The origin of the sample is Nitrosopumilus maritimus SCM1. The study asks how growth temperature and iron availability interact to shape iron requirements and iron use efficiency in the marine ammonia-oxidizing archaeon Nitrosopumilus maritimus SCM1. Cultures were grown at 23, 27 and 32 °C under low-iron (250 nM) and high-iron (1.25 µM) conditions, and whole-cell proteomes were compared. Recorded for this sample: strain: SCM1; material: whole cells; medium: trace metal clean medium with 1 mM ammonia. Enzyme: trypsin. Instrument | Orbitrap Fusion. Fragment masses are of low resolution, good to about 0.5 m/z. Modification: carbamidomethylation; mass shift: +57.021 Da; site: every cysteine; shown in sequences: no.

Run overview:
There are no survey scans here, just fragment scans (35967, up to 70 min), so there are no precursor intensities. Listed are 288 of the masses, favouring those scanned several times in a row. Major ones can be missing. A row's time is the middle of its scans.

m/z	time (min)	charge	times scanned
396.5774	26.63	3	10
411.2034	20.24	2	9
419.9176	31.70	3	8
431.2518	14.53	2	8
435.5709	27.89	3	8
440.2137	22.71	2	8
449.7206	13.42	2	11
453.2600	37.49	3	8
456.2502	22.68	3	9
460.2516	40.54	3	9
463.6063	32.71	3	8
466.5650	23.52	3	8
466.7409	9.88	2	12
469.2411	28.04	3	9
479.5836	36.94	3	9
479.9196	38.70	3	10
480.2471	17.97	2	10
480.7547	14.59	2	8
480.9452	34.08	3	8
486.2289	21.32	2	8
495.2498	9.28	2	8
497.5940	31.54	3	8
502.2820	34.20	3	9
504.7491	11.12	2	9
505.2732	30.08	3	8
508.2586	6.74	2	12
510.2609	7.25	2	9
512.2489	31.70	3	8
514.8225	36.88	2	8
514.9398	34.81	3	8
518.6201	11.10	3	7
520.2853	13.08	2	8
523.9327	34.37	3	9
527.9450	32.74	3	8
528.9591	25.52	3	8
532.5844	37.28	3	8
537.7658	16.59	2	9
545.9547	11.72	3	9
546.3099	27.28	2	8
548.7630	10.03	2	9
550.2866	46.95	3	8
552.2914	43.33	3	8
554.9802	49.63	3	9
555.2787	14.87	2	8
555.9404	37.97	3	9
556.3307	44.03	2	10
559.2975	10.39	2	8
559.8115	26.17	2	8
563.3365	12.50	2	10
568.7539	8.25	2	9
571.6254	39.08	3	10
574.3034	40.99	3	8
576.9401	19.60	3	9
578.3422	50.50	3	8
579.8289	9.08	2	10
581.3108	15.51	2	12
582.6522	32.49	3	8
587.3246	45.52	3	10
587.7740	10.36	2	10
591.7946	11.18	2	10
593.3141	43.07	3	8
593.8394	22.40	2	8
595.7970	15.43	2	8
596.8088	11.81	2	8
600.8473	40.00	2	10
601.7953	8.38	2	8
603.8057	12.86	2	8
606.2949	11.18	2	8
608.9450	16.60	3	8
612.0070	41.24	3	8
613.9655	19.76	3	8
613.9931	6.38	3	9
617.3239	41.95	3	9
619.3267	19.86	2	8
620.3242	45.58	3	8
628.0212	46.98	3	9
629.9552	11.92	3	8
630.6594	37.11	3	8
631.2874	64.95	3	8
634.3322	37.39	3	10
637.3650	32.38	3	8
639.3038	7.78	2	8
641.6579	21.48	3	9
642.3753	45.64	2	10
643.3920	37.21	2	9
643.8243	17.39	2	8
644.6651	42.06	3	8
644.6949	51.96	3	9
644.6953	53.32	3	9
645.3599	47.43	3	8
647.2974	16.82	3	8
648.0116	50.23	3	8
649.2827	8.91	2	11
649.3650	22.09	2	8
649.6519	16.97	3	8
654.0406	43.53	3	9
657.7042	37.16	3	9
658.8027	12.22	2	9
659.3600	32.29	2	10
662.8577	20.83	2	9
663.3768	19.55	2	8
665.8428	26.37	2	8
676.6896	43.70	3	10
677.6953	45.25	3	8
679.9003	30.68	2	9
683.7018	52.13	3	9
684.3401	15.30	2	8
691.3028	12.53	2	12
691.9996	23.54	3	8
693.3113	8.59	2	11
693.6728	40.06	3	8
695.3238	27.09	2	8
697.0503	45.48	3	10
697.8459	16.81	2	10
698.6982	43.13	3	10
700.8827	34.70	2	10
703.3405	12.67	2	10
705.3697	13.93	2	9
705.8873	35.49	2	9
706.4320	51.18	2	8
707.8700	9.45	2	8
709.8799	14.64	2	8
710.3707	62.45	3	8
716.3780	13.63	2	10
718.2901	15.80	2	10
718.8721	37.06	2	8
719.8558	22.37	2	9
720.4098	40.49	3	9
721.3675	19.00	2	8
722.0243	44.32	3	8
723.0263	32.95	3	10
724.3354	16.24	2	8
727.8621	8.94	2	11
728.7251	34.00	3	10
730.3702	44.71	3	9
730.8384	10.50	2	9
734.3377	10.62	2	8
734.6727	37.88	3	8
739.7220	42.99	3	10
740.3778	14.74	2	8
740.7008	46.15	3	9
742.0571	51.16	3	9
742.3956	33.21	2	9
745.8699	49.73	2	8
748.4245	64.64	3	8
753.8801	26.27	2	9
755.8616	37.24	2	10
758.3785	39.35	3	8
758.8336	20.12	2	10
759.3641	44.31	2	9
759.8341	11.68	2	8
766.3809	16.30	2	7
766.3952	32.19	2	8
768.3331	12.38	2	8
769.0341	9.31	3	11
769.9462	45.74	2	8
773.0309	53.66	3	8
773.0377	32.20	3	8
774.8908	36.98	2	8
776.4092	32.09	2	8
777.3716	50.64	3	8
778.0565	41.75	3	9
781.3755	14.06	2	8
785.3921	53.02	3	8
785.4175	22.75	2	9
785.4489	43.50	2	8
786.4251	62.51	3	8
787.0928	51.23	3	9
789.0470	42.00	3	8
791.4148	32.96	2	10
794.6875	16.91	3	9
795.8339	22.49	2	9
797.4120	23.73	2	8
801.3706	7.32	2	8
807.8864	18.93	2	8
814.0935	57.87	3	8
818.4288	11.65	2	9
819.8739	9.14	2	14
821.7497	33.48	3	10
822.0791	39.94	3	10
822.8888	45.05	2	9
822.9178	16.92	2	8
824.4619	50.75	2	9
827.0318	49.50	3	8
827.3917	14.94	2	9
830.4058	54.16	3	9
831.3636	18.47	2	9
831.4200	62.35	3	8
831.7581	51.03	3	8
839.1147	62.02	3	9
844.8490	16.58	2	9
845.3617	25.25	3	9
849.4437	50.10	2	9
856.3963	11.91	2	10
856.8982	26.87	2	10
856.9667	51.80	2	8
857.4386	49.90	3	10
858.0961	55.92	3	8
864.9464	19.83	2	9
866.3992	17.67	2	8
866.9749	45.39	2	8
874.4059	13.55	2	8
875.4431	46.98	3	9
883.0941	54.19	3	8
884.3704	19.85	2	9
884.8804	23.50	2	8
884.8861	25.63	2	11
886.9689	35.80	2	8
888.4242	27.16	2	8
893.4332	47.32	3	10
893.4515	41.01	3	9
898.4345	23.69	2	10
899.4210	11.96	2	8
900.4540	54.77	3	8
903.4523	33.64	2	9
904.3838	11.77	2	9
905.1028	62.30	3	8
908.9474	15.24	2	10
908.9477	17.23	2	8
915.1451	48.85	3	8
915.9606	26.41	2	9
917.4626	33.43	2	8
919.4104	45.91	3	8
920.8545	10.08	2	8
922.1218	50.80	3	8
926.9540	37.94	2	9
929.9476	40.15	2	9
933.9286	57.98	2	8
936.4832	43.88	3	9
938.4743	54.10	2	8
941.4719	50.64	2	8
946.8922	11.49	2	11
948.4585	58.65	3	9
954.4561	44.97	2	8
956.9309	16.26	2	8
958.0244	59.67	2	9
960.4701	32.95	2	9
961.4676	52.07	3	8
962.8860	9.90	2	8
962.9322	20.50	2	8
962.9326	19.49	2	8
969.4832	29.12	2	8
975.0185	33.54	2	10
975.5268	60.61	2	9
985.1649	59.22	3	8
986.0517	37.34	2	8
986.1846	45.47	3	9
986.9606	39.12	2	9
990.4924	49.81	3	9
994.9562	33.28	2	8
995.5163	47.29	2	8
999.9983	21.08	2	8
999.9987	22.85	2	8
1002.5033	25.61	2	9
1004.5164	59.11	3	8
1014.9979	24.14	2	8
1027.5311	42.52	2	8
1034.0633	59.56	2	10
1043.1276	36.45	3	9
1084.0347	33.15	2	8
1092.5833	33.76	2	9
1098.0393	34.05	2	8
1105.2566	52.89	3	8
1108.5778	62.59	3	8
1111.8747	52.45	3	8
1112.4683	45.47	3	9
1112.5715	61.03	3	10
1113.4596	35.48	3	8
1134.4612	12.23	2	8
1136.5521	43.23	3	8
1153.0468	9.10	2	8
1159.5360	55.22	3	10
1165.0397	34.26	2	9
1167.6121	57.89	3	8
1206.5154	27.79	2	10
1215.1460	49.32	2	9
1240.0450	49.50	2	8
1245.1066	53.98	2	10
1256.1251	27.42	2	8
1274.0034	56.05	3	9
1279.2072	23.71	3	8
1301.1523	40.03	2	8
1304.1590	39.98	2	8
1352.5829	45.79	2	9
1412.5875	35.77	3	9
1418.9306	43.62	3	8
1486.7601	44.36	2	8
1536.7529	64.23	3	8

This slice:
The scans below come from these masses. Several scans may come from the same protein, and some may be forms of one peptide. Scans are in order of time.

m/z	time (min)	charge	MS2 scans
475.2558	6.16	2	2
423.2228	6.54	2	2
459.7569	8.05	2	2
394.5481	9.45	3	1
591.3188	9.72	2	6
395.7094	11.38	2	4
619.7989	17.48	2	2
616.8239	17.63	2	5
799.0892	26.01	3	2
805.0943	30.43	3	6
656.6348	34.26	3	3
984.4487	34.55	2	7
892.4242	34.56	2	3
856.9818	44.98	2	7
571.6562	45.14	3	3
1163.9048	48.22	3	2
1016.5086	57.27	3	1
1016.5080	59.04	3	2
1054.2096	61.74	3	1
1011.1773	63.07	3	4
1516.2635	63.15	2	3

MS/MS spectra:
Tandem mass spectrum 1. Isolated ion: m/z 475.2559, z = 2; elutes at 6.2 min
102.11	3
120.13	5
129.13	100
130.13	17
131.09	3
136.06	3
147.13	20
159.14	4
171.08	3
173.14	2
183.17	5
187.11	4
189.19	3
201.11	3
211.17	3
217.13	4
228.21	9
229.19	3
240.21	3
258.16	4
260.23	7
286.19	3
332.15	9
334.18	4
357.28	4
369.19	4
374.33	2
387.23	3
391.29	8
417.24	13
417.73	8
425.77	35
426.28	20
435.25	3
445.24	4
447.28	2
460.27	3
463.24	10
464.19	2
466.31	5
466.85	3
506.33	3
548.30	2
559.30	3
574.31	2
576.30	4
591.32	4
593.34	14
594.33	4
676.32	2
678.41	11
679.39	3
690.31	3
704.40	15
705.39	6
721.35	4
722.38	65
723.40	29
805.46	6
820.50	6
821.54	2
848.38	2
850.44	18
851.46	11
Top candidate: VKESDMIK
Conf.: 99%
Source protein: Thermosome (Nmar_1577, A9A5Z5)
Identified fragments: 129.13 y1-18; 147.13 y1; 211.17 b2-17; 228.21 b2; 260.23 y2; 357.28 b3; 374.33 y3-17; 391.29 y3; 425.77 y7^2; 426.28 b4-18; 506.33 y4; 559.30 b5; 576.30 y5-17; 593.34 y5; 594.33 y5 isotope; 690.31 b6; 704.40 y6-18; 722.38 y6; 723.40 y6 isotope; 850.44 y7; 851.46 y7 isotope

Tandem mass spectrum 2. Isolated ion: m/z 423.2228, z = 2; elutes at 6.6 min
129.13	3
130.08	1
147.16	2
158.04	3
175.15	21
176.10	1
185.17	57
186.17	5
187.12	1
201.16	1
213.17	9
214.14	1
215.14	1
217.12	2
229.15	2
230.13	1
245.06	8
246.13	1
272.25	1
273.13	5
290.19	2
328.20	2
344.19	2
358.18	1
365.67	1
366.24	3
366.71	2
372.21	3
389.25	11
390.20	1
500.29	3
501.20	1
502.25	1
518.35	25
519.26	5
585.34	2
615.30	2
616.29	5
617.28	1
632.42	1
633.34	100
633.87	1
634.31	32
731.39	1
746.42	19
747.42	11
Top candidate: VIDEVDR
Conf.: 99%
Source protein: Thermosome (Nmar_1577, A9A5Z5)
Identified fragments: 158.04 y1-17; 175.15 y1; 185.17 a2; 213.17 b2; 273.13 y2-17; 290.19 y2; 372.21 y3-17; 389.25 y3; 390.20 y3 isotope; 500.29 y4-18; 501.20 y4-18 isotope; 518.35 y4; 519.26 y4 isotope; 616.29 y5-17; 617.28 y5-17 isotope; 633.34 y5; 746.42 y6; 747.42 y6 isotope

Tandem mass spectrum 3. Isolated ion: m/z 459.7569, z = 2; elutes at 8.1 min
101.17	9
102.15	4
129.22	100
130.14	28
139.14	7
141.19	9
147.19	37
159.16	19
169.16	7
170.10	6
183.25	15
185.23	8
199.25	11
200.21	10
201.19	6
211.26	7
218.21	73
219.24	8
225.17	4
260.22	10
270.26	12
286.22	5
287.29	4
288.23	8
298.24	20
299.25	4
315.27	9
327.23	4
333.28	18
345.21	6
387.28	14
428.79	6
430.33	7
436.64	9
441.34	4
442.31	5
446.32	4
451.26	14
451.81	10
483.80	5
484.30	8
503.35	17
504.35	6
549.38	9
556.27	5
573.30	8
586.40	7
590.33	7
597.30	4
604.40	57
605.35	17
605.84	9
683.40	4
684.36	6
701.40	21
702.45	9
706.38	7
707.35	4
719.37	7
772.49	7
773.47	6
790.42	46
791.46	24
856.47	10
Top candidate: KWTGIDAK
Conf.: 99%
Source protein: Thermosome (Nmar_1577, A9A5Z5)
Identified fragments: 101.17 a1; 129.22 y1-18; 147.19 y1; 159.16 Imm-W; 218.21 y2; 298.24 b2-17; 315.27 b2; 333.28 y3; 446.32 y4; 503.35 y5; 504.35 y5 isotope; 604.40 y6; 605.35 y6 isotope; 683.40 b6-18; 684.36 b6-17; 701.40 b6; 702.45 b6 isotope; 790.42 y7; 791.46 y7 isotope

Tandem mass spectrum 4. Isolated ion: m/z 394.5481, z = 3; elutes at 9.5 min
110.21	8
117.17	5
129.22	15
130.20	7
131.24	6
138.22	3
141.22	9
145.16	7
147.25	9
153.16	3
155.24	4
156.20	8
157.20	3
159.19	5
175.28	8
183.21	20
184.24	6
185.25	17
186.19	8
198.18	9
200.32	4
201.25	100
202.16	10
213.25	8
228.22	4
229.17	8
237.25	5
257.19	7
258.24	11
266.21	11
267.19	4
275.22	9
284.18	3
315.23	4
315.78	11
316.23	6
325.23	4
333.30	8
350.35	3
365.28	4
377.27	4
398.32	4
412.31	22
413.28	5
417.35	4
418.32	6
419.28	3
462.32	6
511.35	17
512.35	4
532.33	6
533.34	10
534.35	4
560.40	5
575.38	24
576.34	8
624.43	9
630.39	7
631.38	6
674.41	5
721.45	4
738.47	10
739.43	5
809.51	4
Top candidate: DLGSANLVHQK
Conf.: 99%
Source protein: Thermosome (Nmar_1577, A9A5Z5)
Identified fragments: 110.21 Imm-H; 147.25 y1; 201.25 a2; 229.17 b2; 257.19 y2-18; 258.24 a3 or y2-17; 275.22 y2; 412.31 y3; 413.28 y3 isotope; 511.35 y4; 512.35 y4 isotope; 624.43 y5; 738.47 y6; 739.43 y6 isotope; 809.51 y7

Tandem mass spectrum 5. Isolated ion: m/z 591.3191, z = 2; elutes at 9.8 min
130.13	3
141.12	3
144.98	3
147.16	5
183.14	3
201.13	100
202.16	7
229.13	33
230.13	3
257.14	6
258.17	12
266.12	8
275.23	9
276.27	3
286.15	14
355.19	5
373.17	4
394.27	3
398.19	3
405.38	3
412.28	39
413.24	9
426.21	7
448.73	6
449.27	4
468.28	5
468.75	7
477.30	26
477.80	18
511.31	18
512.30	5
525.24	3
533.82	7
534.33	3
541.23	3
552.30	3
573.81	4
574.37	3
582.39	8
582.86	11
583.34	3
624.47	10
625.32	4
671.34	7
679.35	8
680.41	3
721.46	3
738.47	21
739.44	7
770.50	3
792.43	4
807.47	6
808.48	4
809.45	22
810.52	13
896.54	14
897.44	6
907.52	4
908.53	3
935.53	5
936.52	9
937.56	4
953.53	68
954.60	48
Same neutral mass as scan 4, in a different charge state and at about the same time. Recurring here: that scan's b2, y1, y2, y3, y4, y5, y6 and y7.
Top candidate: DLGSANLVHQK
Conf.: 99%
Source protein: Thermosome (Nmar_1577, A9A5Z5)
Identified fragments: 130.13 y1-17; 147.16 y1; 201.13 a2; 229.13 b2; 257.14 y2-18; 258.17 a3 or y2-17; 275.23 y2; 286.15 b3; 355.19 b4-18; 373.17 b4; 394.27 y3-18; 405.38 y7^2; 412.28 y3; 413.24 y3 isotope; 426.21 b5-18; 448.73 y8^2; 477.30 y9^2; 511.31 y4; 512.30 y4 isotope; 533.82 y10^2; 541.23 b6-17; 582.39 prec-18^2; 624.47 y5; 625.32 y5 isotope; 671.34 b7; 721.46 y6-17; 738.47 y6; 739.44 y6 isotope; 770.50 b8; 792.43 y7-17; 809.45 y7; 810.52 y7 isotope; 896.54 y8; 897.44 y8 isotope; 907.52 b9; 935.53 y9-18; 936.52 y9-17; 937.56 y9-17 isotope; 953.53 y9; 954.60 y9 isotope

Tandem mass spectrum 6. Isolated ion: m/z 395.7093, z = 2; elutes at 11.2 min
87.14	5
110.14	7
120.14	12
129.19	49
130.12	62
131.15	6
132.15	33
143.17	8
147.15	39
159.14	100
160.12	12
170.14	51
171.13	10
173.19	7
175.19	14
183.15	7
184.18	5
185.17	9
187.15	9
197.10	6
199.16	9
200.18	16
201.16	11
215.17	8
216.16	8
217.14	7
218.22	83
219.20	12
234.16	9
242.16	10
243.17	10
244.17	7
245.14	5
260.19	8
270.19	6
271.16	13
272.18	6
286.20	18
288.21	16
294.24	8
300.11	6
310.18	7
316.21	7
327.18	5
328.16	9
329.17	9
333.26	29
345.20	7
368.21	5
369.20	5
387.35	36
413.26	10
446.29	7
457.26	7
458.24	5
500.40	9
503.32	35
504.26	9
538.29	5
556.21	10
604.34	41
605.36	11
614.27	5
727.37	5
Compared with scan 3, the neutral mass is about 128.10 Da lighter. Shared peaks include scan 3's y1, y2, y3, y4, y5 and y6.
Top candidate: WTGIDAK
Conf.: 99%
Source protein: Thermosome (Nmar_1577, A9A5Z5)
Identified fragments: 129.19 y1-18; 130.12 y1-17; 147.15 y1; 200.18 y2-18; 218.22 y2; 260.19 a2; 270.19 b2-18; 288.21 b2; 316.21 y3-17; 327.18 b3-18; 333.26 y3; 345.20 b3; 446.29 y4; 458.24 b4; 503.32 y5; 504.26 y5 isotope; 604.34 y6; 605.36 y6 isotope

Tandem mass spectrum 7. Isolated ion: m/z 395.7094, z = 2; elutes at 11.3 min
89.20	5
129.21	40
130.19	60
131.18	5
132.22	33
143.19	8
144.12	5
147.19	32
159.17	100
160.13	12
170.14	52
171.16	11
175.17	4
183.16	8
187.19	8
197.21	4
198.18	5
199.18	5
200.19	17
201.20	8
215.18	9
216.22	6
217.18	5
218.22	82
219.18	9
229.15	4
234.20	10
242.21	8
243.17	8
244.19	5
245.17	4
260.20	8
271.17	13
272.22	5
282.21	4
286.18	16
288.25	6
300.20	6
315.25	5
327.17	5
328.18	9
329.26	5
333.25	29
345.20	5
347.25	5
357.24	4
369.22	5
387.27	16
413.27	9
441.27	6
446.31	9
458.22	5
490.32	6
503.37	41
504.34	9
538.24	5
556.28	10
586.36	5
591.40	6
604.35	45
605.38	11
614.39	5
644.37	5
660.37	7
The same precursor as scan 6 and at about the same time. Recurring here: scan 6's b3, b4, y1, y2, y3, y4, y5 and y6.
Top candidate: WTGIDAK
Conf.: 99%
Source protein: Thermosome (Nmar_1577, A9A5Z5)
Identified fragments: 129.21 y1-18; 130.19 y1-17; 147.19 y1; 200.19 y2-18; 218.22 y2; 260.20 a2; 271.17 b2-17; 288.25 b2; 315.25 y3-18; 327.17 b3-18; 328.18 b3-17; 333.25 y3; 345.20 b3; 446.31 y4; 458.22 b4; 503.37 y5; 504.34 y5 isotope; 586.36 y6-18; 604.35 y6; 605.38 y6 isotope; 644.37 b6

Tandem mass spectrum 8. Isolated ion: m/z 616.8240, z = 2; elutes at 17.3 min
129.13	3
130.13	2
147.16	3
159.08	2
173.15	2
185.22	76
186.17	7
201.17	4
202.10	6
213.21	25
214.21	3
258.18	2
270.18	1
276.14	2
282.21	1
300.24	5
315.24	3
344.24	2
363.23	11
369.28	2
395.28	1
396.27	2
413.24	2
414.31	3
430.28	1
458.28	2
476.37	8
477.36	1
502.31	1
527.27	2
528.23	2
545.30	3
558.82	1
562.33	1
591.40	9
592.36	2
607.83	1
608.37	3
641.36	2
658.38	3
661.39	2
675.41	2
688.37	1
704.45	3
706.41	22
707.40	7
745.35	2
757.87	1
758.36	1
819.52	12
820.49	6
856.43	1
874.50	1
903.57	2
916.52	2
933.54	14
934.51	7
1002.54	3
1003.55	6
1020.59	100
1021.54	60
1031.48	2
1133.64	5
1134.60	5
Top candidate: VISNIDDLSEK
Conf.: 99%
Source protein: Thermosome (Nmar_1577, A9A5Z5)
Identified fragments: 129.13 y1-18; 147.16 y1; 185.22 a2; 213.21 b2; 300.24 b3; 363.23 y3; 414.31 b4; 476.37 y4; 477.36 y4 isotope; 527.27 b5; 591.40 y5; 592.36 y5 isotope; 706.41 y6; 707.40 y6 isotope; 819.52 y7; 820.49 y7 isotope; 933.54 y8; 934.51 y8 isotope; 1002.54 y9-18; 1003.55 y9-17; 1020.59 y9; 1021.54 y9 isotope; 1133.64 y10; 1134.60 y10 isotope

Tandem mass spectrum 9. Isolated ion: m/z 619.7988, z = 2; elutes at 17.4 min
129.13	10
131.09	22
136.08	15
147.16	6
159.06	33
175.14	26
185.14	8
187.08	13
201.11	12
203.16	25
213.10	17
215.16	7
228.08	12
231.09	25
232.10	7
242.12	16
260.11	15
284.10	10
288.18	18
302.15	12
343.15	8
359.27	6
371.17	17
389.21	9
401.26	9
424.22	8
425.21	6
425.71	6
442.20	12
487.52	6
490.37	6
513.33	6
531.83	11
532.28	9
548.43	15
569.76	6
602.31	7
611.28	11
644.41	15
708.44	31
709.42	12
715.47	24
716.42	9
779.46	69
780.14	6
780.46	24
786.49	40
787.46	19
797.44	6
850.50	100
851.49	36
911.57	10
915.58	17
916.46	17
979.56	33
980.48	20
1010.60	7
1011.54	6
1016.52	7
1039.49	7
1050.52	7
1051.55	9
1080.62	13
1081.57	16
Top candidate: SATEAACM(ox)ILR
Conf.: 99%
Source protein: Thermosome (Nmar_1577, A9A5Z5)
Identified fragments: 131.09 a2; 159.06 b2; 175.14 y1; 242.12 b3-18; 260.11 b3; 288.18 y2; 371.17 b4-18; 389.21 b4; 401.26 y3; 425.71 y7^2; 442.20 b5-18; 490.37 y8^2; 513.33 b6-18; 548.43 y4; 708.44 y5; 709.42 y5 isotope; 779.46 y6; 850.50 y7; 851.49 y7 isotope; 979.56 y8; 980.48 y8 isotope; 1080.62 y9

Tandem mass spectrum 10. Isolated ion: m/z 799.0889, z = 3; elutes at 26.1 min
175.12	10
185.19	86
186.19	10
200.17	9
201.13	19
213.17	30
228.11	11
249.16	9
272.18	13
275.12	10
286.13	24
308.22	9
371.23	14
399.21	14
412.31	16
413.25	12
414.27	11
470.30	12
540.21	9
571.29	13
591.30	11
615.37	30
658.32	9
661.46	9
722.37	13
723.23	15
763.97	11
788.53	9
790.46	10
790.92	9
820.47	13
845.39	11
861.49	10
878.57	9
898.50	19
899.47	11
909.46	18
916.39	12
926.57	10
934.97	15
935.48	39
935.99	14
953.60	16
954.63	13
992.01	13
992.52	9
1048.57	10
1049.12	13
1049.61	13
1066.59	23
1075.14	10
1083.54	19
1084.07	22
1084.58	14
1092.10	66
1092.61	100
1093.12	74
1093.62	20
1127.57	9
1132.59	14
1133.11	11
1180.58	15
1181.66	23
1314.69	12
Relative to scan 5, this peptide measures about 1213.62 Da heavier. Shared peaks include that scan's y2, y3 and y9.
Top candidate: VISNIDDLSEKDLGSANLVHQK
Conf.: 90%
Source protein: Thermosome (Nmar_1577, A9A5Z5)
Identified fragments: 185.19 a2; 213.17 b2; 272.18 a3; 275.12 y2; 412.31 y3; 591.30 y11^2; 934.97 y17^2; 953.60 y9; 992.52 b19^2; 1048.57 y19^2 or y10-18; 1049.61 y10-17; 1066.59 y10; 1092.10 y20^2; 1181.66 y11

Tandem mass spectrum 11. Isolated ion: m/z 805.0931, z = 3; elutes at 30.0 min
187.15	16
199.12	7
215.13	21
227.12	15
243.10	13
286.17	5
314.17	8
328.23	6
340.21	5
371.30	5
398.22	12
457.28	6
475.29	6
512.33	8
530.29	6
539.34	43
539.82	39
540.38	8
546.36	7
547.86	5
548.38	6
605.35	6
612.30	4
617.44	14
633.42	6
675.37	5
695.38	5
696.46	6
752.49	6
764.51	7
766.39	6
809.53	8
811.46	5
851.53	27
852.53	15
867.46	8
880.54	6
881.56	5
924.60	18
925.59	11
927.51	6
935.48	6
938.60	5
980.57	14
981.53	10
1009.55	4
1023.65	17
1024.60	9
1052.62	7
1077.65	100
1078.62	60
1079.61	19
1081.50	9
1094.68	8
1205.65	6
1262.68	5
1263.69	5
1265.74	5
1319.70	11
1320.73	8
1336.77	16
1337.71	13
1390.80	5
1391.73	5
Top candidate: DVIEKPEIVAGGGAPESFAASQLK
Conf.: 99%
Source protein: Thermosome (Nmar_1577, A9A5Z5)
Identified fragments: 187.15 a2; 215.13 b2; 328.23 b3; 371.30 y3-17; 457.28 b4; 475.29 y4; 512.33 b9^2; 539.34 y10^2; 546.36 y5; 547.86 b10^2; 617.44 y6; 633.42 b13^2; 764.51 y7; 811.46 b7; 851.53 y8; 852.53 y8 isotope; 924.60 b8; 925.59 b8 isotope; 980.57 y9; 981.53 y9 isotope; 1023.65 b9; 1024.60 b9 isotope; 1077.65 y10; 1078.62 y10 isotope; 1094.68 b10; 1205.65 y12; 1262.68 y13; 1263.69 y13 isotope; 1265.74 b13; 1319.70 y14; 1320.73 y14 isotope; 1336.77 b14; 1337.71 b14 isotope; 1390.80 y15; 1391.73 y15 isotope

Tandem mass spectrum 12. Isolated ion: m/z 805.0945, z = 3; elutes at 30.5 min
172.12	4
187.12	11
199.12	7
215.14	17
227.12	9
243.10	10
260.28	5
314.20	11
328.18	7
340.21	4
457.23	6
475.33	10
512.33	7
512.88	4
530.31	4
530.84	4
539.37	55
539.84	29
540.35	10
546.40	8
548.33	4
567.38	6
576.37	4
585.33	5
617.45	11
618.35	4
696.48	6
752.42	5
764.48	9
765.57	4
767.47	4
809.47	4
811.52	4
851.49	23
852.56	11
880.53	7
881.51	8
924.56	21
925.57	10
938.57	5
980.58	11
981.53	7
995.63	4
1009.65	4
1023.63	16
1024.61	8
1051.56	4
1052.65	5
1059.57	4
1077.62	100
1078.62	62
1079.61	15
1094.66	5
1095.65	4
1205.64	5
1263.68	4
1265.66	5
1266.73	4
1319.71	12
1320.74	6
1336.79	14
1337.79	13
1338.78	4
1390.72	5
The same precursor as scan 11 and at about the same time. The peaks in common include scan 11's y7, y8, y9, y10, y10^2, y12, y14 and y15.
Top candidate: DVIEKPEIVAGGGAPESFAASQLK
Conf.: 99%
Source protein: Thermosome (Nmar_1577, A9A5Z5)
Identified fragments: 187.12 a2; 215.14 b2; 260.28 y2; 328.18 b3; 457.23 b4; 475.33 y4; 512.33 b9^2; 539.37 y10^2; 546.40 y5; 567.38 b5-18; 576.37 b11^2; 585.33 b5; 617.45 y6; 618.35 y6 isotope; 764.48 y7; 765.57 y7 isotope; 811.52 b7; 851.49 y8; 852.56 y8 isotope; 924.56 b8; 925.57 b8 isotope; 980.58 y9; 981.53 y9 isotope; 995.63 a9; 1023.63 b9; 1024.61 b9 isotope; 1059.57 y10-18; 1077.62 y10; 1078.62 y10 isotope; 1094.66 b10; 1095.65 b10 isotope; 1205.64 y12; 1265.66 b13; 1266.73 b13 isotope; 1319.71 y14; 1320.74 y14 isotope; 1336.79 b14; 1337.79 b14 isotope; 1390.72 y15

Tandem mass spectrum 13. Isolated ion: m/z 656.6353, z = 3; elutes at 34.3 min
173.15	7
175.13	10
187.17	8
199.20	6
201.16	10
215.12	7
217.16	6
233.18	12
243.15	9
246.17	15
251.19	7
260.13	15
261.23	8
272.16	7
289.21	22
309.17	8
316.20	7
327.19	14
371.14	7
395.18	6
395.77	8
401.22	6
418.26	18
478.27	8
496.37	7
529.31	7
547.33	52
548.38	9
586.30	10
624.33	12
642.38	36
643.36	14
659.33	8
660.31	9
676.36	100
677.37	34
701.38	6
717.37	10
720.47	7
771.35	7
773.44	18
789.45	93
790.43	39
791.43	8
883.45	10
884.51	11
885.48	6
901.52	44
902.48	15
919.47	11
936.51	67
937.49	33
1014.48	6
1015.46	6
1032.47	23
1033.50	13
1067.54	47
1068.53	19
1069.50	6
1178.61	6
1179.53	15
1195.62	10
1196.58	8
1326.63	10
Top candidate: ISDPTQMQMFLEEENR
Conf.: 99%
Source protein: Thermosome (Nmar_1577, A9A5Z5)
Identified fragments: 173.15 a2; 175.13 y1; 201.16 b2; 272.16 y2-17; 289.21 y2; 316.20 b3; 401.22 y3-17; 418.26 y3; 496.37 b5-18; 529.31 y4-18; 547.33 y4; 548.38 y4 isotope; 624.33 b6-18; 642.38 b6; 643.36 b6 isotope; 659.33 y5-17; 676.36 y5; 677.37 y5 isotope; 771.35 y6-18; 773.44 b7; 789.45 y6; 790.43 y6 isotope; 883.45 b8-18; 884.51 y14^2; 901.52 b8; 902.48 b8 isotope; 919.47 y7-17 or y15-17^2; 936.51 y7; 937.49 y7 isotope; 1014.48 b9-18; 1015.46 b9-17; 1032.47 b9; 1033.50 b9 isotope; 1067.54 y8; 1068.53 y8 isotope; 1178.61 y9-17; 1179.53 b10; 1195.62 y9; 1196.58 y9 isotope; 1326.63 y10

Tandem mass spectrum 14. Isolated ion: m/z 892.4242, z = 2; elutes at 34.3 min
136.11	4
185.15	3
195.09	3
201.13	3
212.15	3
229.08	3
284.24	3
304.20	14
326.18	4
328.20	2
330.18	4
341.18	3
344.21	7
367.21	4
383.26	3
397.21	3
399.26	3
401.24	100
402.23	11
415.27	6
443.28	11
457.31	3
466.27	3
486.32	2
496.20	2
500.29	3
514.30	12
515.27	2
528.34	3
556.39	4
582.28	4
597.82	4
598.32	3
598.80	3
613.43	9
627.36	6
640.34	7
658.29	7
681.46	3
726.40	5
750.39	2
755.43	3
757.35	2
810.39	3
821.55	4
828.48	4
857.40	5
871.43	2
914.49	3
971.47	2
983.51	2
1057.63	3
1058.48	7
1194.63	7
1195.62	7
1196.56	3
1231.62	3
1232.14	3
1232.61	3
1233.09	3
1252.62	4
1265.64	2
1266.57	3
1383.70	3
Top candidate: IDDVIAVSGGPGGGGMPPMG
Conf.: 99%
Source protein: Thermosome (Nmar_1577, A9A5Z5)
Identified fragments: 201.13 a2; 229.08 b2; 304.20 y3; 326.18 b3-18; 344.21 b3; 383.26 y4-18; 401.24 y4; 402.23 y4 isotope; 415.27 a4; 443.28 b4; 514.30 y5-18; 528.34 a5; 556.39 b5; 627.36 b6; 726.40 b7; 857.40 y10; 914.49 y11; 971.47 y12; 1058.48 y13; 1195.62 b14; 1196.56 b14 isotope; 1252.62 b15; 1383.70 b16

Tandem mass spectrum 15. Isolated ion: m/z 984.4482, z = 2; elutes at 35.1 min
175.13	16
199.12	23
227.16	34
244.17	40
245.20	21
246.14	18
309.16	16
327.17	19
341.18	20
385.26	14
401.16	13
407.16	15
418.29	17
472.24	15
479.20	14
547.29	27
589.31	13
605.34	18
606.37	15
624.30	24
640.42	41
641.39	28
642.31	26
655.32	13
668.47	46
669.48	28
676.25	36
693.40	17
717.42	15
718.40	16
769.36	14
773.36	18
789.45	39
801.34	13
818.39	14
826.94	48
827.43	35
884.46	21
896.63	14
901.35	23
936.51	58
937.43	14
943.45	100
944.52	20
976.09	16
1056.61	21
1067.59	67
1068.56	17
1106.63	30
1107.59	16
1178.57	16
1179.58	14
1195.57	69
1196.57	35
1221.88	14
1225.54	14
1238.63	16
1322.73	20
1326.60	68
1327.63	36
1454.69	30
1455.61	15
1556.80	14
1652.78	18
Same neutral mass as scan 13, in a different charge state. The peaks in common include that scan's y3, y4, y5, y6, y7, y8, y9 and y10.
Top candidate: ISDPTQMQMFLEEENR
Conf.: 99%
Source protein: Thermosome (Nmar_1577, A9A5Z5)
Identified fragments: 175.13 y1; 385.26 a4; 401.16 y3-17; 418.29 y3; 547.29 y4; 589.31 y9-18^2; 624.30 b6-18; 642.31 b6; 676.25 y5; 769.36 y12-18^2; 773.36 b7; 789.45 y6; 826.94 y13^2; 884.46 b8-17 or y14^2; 901.35 b8; 936.51 y7; 937.43 y7 isotope; 1067.59 y8; 1068.56 y8 isotope; 1178.57 y9-17; 1179.58 b10; 1195.57 y9; 1196.57 y9 isotope; 1326.60 y10; 1327.63 y10 isotope; 1454.69 y11; 1455.61 y11 isotope; 1652.78 y13

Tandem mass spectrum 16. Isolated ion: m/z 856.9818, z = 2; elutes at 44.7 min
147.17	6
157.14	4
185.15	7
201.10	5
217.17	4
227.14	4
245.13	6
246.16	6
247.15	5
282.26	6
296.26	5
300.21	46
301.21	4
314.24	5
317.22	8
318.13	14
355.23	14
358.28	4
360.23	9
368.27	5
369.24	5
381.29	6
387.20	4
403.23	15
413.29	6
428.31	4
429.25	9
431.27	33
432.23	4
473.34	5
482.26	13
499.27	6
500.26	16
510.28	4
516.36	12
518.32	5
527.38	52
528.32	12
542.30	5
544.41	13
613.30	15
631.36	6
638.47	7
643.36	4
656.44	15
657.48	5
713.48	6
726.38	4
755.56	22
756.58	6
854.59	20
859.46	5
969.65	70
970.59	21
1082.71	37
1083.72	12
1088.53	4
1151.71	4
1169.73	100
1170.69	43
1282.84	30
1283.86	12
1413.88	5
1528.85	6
Top candidate: IADMLSIDVVEPIAVK
Conf.: 99%
Source protein: Thermosome (Nmar_1577, A9A5Z5)
Identified fragments: 147.17 y1; 157.14 a2; 185.15 b2; 246.16 y2; 282.26 b3-18; 300.21 b3; 317.22 y3; 403.23 a4; 431.27 b4; 432.23 b4 isotope; 516.36 a5; 527.38 y5; 528.32 y5 isotope; 544.41 b5; 613.30 b6-18; 631.36 b6; 638.47 y6-18; 656.44 y6; 657.48 y6 isotope; 726.38 b7-18; 755.56 y7; 756.58 y7 isotope; 854.59 y8; 859.46 b8; 969.65 y9; 970.59 y9 isotope; 1082.71 y10; 1083.72 y10 isotope; 1151.71 y11-18; 1169.73 y11; 1170.69 y11 isotope; 1282.84 y12; 1283.86 y12 isotope; 1413.88 y13; 1528.85 y14

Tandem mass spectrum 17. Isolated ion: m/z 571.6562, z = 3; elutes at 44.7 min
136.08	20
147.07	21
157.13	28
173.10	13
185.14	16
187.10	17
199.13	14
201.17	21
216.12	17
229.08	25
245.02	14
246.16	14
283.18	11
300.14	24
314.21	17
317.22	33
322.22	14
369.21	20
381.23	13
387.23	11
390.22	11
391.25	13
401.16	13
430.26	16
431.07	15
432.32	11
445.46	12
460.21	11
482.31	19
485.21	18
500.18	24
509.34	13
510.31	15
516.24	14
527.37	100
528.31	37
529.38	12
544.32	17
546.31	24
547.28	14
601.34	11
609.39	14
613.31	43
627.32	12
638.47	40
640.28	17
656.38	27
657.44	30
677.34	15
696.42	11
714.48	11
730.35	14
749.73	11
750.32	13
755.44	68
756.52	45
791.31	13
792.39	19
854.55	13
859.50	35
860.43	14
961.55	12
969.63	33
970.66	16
Same neutral mass as scan 16, at another charge and at about the same time. Recurring here: that scan's y1, y2, y3, y5, y6, y7, y8 and y9.
Top candidate: IADMLSIDVVEPIAVK
Conf.: 99%
Source protein: Thermosome (Nmar_1577, A9A5Z5)
Identified fragments: 147.07 y1; 157.13 a2; 185.14 b2; 246.16 y2; 300.14 b3; 317.22 y3; 430.26 y4; 485.21 y9^2; 509.34 y5-18; 510.31 y5-17; 516.24 a5; 527.37 y5; 528.31 y5 isotope; 544.32 b5; 613.31 b6-18; 656.38 y6; 755.44 y7; 854.55 y8; 859.50 b8; 860.43 b8 isotope; 969.63 y9; 970.66 y9 isotope

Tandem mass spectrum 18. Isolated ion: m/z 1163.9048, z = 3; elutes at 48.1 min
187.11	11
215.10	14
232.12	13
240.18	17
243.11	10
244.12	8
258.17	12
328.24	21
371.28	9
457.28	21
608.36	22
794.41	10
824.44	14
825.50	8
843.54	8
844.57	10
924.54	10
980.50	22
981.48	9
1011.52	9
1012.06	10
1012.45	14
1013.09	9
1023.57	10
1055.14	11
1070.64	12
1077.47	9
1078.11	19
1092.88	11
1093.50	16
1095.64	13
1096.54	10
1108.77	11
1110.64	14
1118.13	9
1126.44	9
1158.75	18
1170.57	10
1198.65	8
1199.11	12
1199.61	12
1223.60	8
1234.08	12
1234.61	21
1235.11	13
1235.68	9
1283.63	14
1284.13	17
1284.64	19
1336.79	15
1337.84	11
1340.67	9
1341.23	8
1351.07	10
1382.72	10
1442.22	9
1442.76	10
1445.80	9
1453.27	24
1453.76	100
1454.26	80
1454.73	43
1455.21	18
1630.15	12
Against scan 12, this peptide measures about 1076.43 Da heavier. Recurring here: scan 12's b2, b3, b4, b8 and b9.
Top candidate: DVIEKPEIVAGGGAPESFAASQLKDWADNFDGR
Conf.: 99%
Source protein: Thermosome (Nmar_1577, A9A5Z5)
Identified fragments: 187.11 a2; 215.10 b2; 232.12 y2; 328.24 b3; 457.28 b4; 608.36 y5; 794.41 y7; 924.54 b8; 980.50 y8; 981.48 y8 isotope; 1012.06 y29^3; 1023.57 b9; 1055.14 y30^3; 1092.88 y31^3; 1095.64 y9; 1096.54 y9 isotope; 1223.60 y10; 1234.08 y24^2; 1283.63 y25^2; 1336.79 b14 or y11; 1453.27 y28^2; 1630.15 b31^2

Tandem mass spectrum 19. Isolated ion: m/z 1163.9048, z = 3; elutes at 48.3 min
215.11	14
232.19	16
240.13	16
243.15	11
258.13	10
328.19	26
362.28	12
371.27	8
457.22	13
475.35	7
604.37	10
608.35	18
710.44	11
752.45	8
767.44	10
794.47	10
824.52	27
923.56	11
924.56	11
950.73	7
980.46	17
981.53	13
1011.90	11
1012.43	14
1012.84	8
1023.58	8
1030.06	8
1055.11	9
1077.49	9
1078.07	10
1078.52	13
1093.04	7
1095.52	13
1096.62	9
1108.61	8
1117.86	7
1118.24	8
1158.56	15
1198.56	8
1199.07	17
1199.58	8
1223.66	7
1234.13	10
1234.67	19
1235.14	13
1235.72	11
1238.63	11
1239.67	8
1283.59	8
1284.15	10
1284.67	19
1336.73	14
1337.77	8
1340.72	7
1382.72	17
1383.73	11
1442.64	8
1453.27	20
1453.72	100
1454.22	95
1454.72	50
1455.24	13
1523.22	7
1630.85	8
The same precursor as scan 18 and at about the same time. Shared peaks include scan 18's y8, y9, y10, y24^2, y25^2, y28^2, y29^3 and y30^3.
Top candidate: DVIEKPEIVAGGGAPESFAASQLKDWADNFDGR
Conf.: 99%
Source protein: Thermosome (Nmar_1577, A9A5Z5)
Identified fragments: 215.11 b2; 232.19 y2; 328.19 b3; 362.28 y6^2; 457.22 b4; 608.35 y5; 794.47 y7 or b7-17; 924.56 b8; 980.46 y8; 981.53 y8 isotope; 1011.90 y29^3; 1023.58 b9; 1055.11 y30^3; 1078.52 y9-17; 1095.52 y9; 1096.62 y9 isotope; 1198.56 y23^2 or b24^2; 1223.66 y10; 1234.13 y24^2; 1283.59 y25^2; 1336.73 b14 or y11; 1453.27 y28^2

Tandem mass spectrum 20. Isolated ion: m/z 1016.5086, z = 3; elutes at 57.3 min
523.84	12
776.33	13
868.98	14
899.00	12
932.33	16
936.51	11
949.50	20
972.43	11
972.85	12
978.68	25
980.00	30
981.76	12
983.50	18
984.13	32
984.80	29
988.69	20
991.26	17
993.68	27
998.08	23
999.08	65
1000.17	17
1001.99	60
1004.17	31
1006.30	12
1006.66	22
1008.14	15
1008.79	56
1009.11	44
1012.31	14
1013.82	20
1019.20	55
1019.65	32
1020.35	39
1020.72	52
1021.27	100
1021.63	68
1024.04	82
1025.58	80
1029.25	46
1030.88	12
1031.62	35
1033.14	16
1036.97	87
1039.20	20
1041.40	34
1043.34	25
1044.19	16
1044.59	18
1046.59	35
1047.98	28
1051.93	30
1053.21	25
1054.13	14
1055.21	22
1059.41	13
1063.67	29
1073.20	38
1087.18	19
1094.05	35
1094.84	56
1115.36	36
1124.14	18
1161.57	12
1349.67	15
Top candidate: YAEALEVIPLTIAENAGMDPIDTM(ox)ANLR
Conf.: 60%
Source protein: Thermosome (Nmar_1577, A9A5Z5), if the peptide is right
Identified fragments: 523.84 y9^2; 776.33 b7; 949.50 y8; 1001.99 b19^2; 1031.62 y19^2; 1046.59 y9; 1161.57 y10; 1349.67 y12

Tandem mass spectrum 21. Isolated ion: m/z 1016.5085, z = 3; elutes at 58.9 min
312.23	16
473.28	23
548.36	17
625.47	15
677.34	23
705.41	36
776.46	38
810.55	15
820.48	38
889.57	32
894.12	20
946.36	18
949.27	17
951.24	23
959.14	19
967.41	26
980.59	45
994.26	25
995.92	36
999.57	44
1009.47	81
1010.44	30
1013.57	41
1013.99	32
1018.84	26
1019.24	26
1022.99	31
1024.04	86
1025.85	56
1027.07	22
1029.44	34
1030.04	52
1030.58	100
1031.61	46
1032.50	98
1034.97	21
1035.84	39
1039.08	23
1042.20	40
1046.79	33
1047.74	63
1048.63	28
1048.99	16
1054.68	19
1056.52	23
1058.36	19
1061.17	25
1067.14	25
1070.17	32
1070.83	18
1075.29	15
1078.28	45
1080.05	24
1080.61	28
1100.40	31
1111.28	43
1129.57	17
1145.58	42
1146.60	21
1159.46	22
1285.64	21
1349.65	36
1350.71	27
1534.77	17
Top candidate: YAEALEVIPLTIAENAGM(ox)DPIDTMANLR
Conf.: 90%
Source protein: Thermosome (Nmar_1577, A9A5Z5)
Identified fragments: 473.28 y4; 548.36 b5; 677.34 b6; 705.41 y6; 776.46 b7; 820.48 y7; 889.57 b8; 1009.47 b19^2; 1013.57 y9-17; 1030.58 y9; 1048.99 b20-18^2; 1058.36 b20^2; 1080.05 y20^2; 1145.58 y10; 1146.60 y10 isotope; 1349.65 y12; 1350.71 y12 isotope; 1534.77 y14

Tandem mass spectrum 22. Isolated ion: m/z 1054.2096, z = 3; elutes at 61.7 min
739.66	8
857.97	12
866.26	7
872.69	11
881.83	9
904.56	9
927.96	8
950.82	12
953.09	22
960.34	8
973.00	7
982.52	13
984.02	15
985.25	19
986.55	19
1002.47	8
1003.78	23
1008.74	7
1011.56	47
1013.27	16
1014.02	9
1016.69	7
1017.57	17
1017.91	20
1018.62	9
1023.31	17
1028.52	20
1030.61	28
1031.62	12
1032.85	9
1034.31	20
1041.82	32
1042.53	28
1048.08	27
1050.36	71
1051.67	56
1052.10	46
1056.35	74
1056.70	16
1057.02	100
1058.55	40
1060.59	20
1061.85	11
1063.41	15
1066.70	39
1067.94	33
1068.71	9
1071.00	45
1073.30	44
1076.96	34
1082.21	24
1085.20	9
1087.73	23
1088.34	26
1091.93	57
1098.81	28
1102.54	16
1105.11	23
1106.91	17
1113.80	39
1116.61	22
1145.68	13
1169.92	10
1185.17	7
Top candidate: KYAEALEVIPLTIAENAGMDPIDTMANLR isolated at M+1
Conf.: 45%
Source protein: Thermosome (Nmar_1577, A9A5Z5), if the peptide is right
Identified fragments: 904.56 b8; 1017.57 b9; 1030.61 y9; 1031.62 y9 isotope; 1048.08 prec-18^3; 1145.68 y10

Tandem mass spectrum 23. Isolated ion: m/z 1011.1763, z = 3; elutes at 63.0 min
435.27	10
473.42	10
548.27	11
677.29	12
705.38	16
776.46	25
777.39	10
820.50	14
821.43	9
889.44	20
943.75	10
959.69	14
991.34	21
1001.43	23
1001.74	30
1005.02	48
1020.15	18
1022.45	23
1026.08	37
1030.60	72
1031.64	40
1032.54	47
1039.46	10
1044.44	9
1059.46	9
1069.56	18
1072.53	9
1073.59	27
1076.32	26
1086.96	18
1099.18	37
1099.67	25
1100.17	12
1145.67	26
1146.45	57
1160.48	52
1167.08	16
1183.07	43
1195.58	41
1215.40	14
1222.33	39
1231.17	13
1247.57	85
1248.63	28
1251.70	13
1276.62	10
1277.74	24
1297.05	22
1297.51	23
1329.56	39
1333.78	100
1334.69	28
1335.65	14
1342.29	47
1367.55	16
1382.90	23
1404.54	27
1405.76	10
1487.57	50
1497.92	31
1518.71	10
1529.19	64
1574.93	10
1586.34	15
Relative to scan 21, the neutral mass is about 16.00 Da lighter. The peaks in common include that scan's b6, b7, b8, y4, y6, y7, y9 and y10. Moved by the same mass, divided by the ion's charge: scan 21's b19^2 to 1001.74, y12 to 1333.78, y14 to 1518.71, y20^2 to 1072.53.
Top candidate: YAEALEVIPLTIAENAGMDPIDTMANLR
Conf.: 99%
Source protein: Thermosome (Nmar_1577, A9A5Z5)
Identified fragments: 435.27 b4; 473.42 y4; 548.27 b5; 677.29 b6; 705.38 y6; 776.46 b7; 777.39 b7 isotope; 820.50 y7; 821.43 y7 isotope; 889.44 b8; 1001.74 b19^2; 1030.60 y9; 1031.64 y9 isotope; 1072.53 y20^2; 1099.67 b10; 1145.67 y10; 1276.62 y11; 1333.78 y12; 1404.54 y13; 1518.71 y14

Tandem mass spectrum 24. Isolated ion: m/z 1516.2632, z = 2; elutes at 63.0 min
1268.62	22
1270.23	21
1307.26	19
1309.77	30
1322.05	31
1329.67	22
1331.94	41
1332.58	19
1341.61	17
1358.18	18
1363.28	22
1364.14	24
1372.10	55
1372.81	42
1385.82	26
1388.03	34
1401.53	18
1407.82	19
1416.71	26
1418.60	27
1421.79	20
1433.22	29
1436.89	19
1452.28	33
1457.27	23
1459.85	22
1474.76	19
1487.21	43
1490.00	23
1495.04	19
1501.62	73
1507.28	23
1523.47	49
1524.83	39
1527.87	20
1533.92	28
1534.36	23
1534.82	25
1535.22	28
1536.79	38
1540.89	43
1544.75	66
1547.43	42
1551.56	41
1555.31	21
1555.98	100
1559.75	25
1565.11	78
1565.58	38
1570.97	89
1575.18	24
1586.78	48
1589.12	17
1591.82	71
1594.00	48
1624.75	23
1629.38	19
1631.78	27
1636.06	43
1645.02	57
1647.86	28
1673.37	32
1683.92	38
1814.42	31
Top candidate: YAEALEVIPLTIAENAGMDPIDTMANLR
Conf.: 60%
Source protein: Thermosome (Nmar_1577, A9A5Z5), if the peptide is right
Identified fragments: 1507.28 prec-18^2; 1647.86 y15

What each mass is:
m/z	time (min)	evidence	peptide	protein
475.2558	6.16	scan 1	VKESDMIK	Thermosome (A9A5Z5)
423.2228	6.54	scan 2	VIDEVDR	Thermosome (A9A5Z5)
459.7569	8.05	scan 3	KWTGIDAK	Thermosome (A9A5Z5)
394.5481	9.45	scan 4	DLGSANLVHQK	Thermosome (A9A5Z5)
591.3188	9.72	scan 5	DLGSANLVHQK	Thermosome (A9A5Z5)
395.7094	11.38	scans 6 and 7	WTGIDAK	Thermosome (A9A5Z5)
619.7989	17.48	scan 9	SATEAACM(ox)ILR	Thermosome (A9A5Z5)
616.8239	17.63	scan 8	VISNIDDLSEK	Thermosome (A9A5Z5)
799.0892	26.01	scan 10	VISNIDDLSEKDLGSANLVHQK	Thermosome (A9A5Z5)
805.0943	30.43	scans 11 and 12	DVIEKPEIVAGGGAPESFAASQLK	Thermosome (A9A5Z5)
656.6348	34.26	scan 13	ISDPTQMQMFLEEENR	Thermosome (A9A5Z5)
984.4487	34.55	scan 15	ISDPTQMQMFLEEENR	Thermosome (A9A5Z5)
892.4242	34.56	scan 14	IDDVIAVSGGPGGGGMPPMG	Thermosome (A9A5Z5)
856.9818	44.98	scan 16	IADMLSIDVVEPIAVK	Thermosome (A9A5Z5)
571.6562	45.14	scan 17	IADMLSIDVVEPIAVK	Thermosome (A9A5Z5)
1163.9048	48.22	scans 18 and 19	DVIEKPEIVAGGGAPESFAASQLKDWADNFDGR	Thermosome (A9A5Z5)
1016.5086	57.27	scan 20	YAEALEVIPLTIAENAGMDPIDTM(ox)ANLR (uncertain)	Thermosome (A9A5Z5), if the peptide is right
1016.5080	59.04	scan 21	YAEALEVIPLTIAENAGM(ox)DPIDTMANLR	Thermosome (A9A5Z5)
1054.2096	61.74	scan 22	KYAEALEVIPLTIAENAGMDPIDTMANLR isolated at M+1 (only a guess)	Thermosome (A9A5Z5), if the peptide is right
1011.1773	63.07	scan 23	YAEALEVIPLTIAENAGMDPIDTMANLR	Thermosome (A9A5Z5)
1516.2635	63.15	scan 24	YAEALEVIPLTIAENAGMDPIDTMANLR (uncertain)	Thermosome (A9A5Z5), if the peptide is right

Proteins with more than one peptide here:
- Scans 1, 2, 3, 4, 5, 6, 7, 8, 9, 10, 11, 12, 13, 14, 15, 16, 17, 18, 19, 21 and 23: 14 peptides of Thermosome (Nmar_1577, A9A5Z5). These scans cover residues 262-277, 319-326, 335-356, 386-392, 403-435, 443-470, 478-485, 489-504 and 510-540 of its 540 residues. Scans 20, 22 and 24 may belong here too.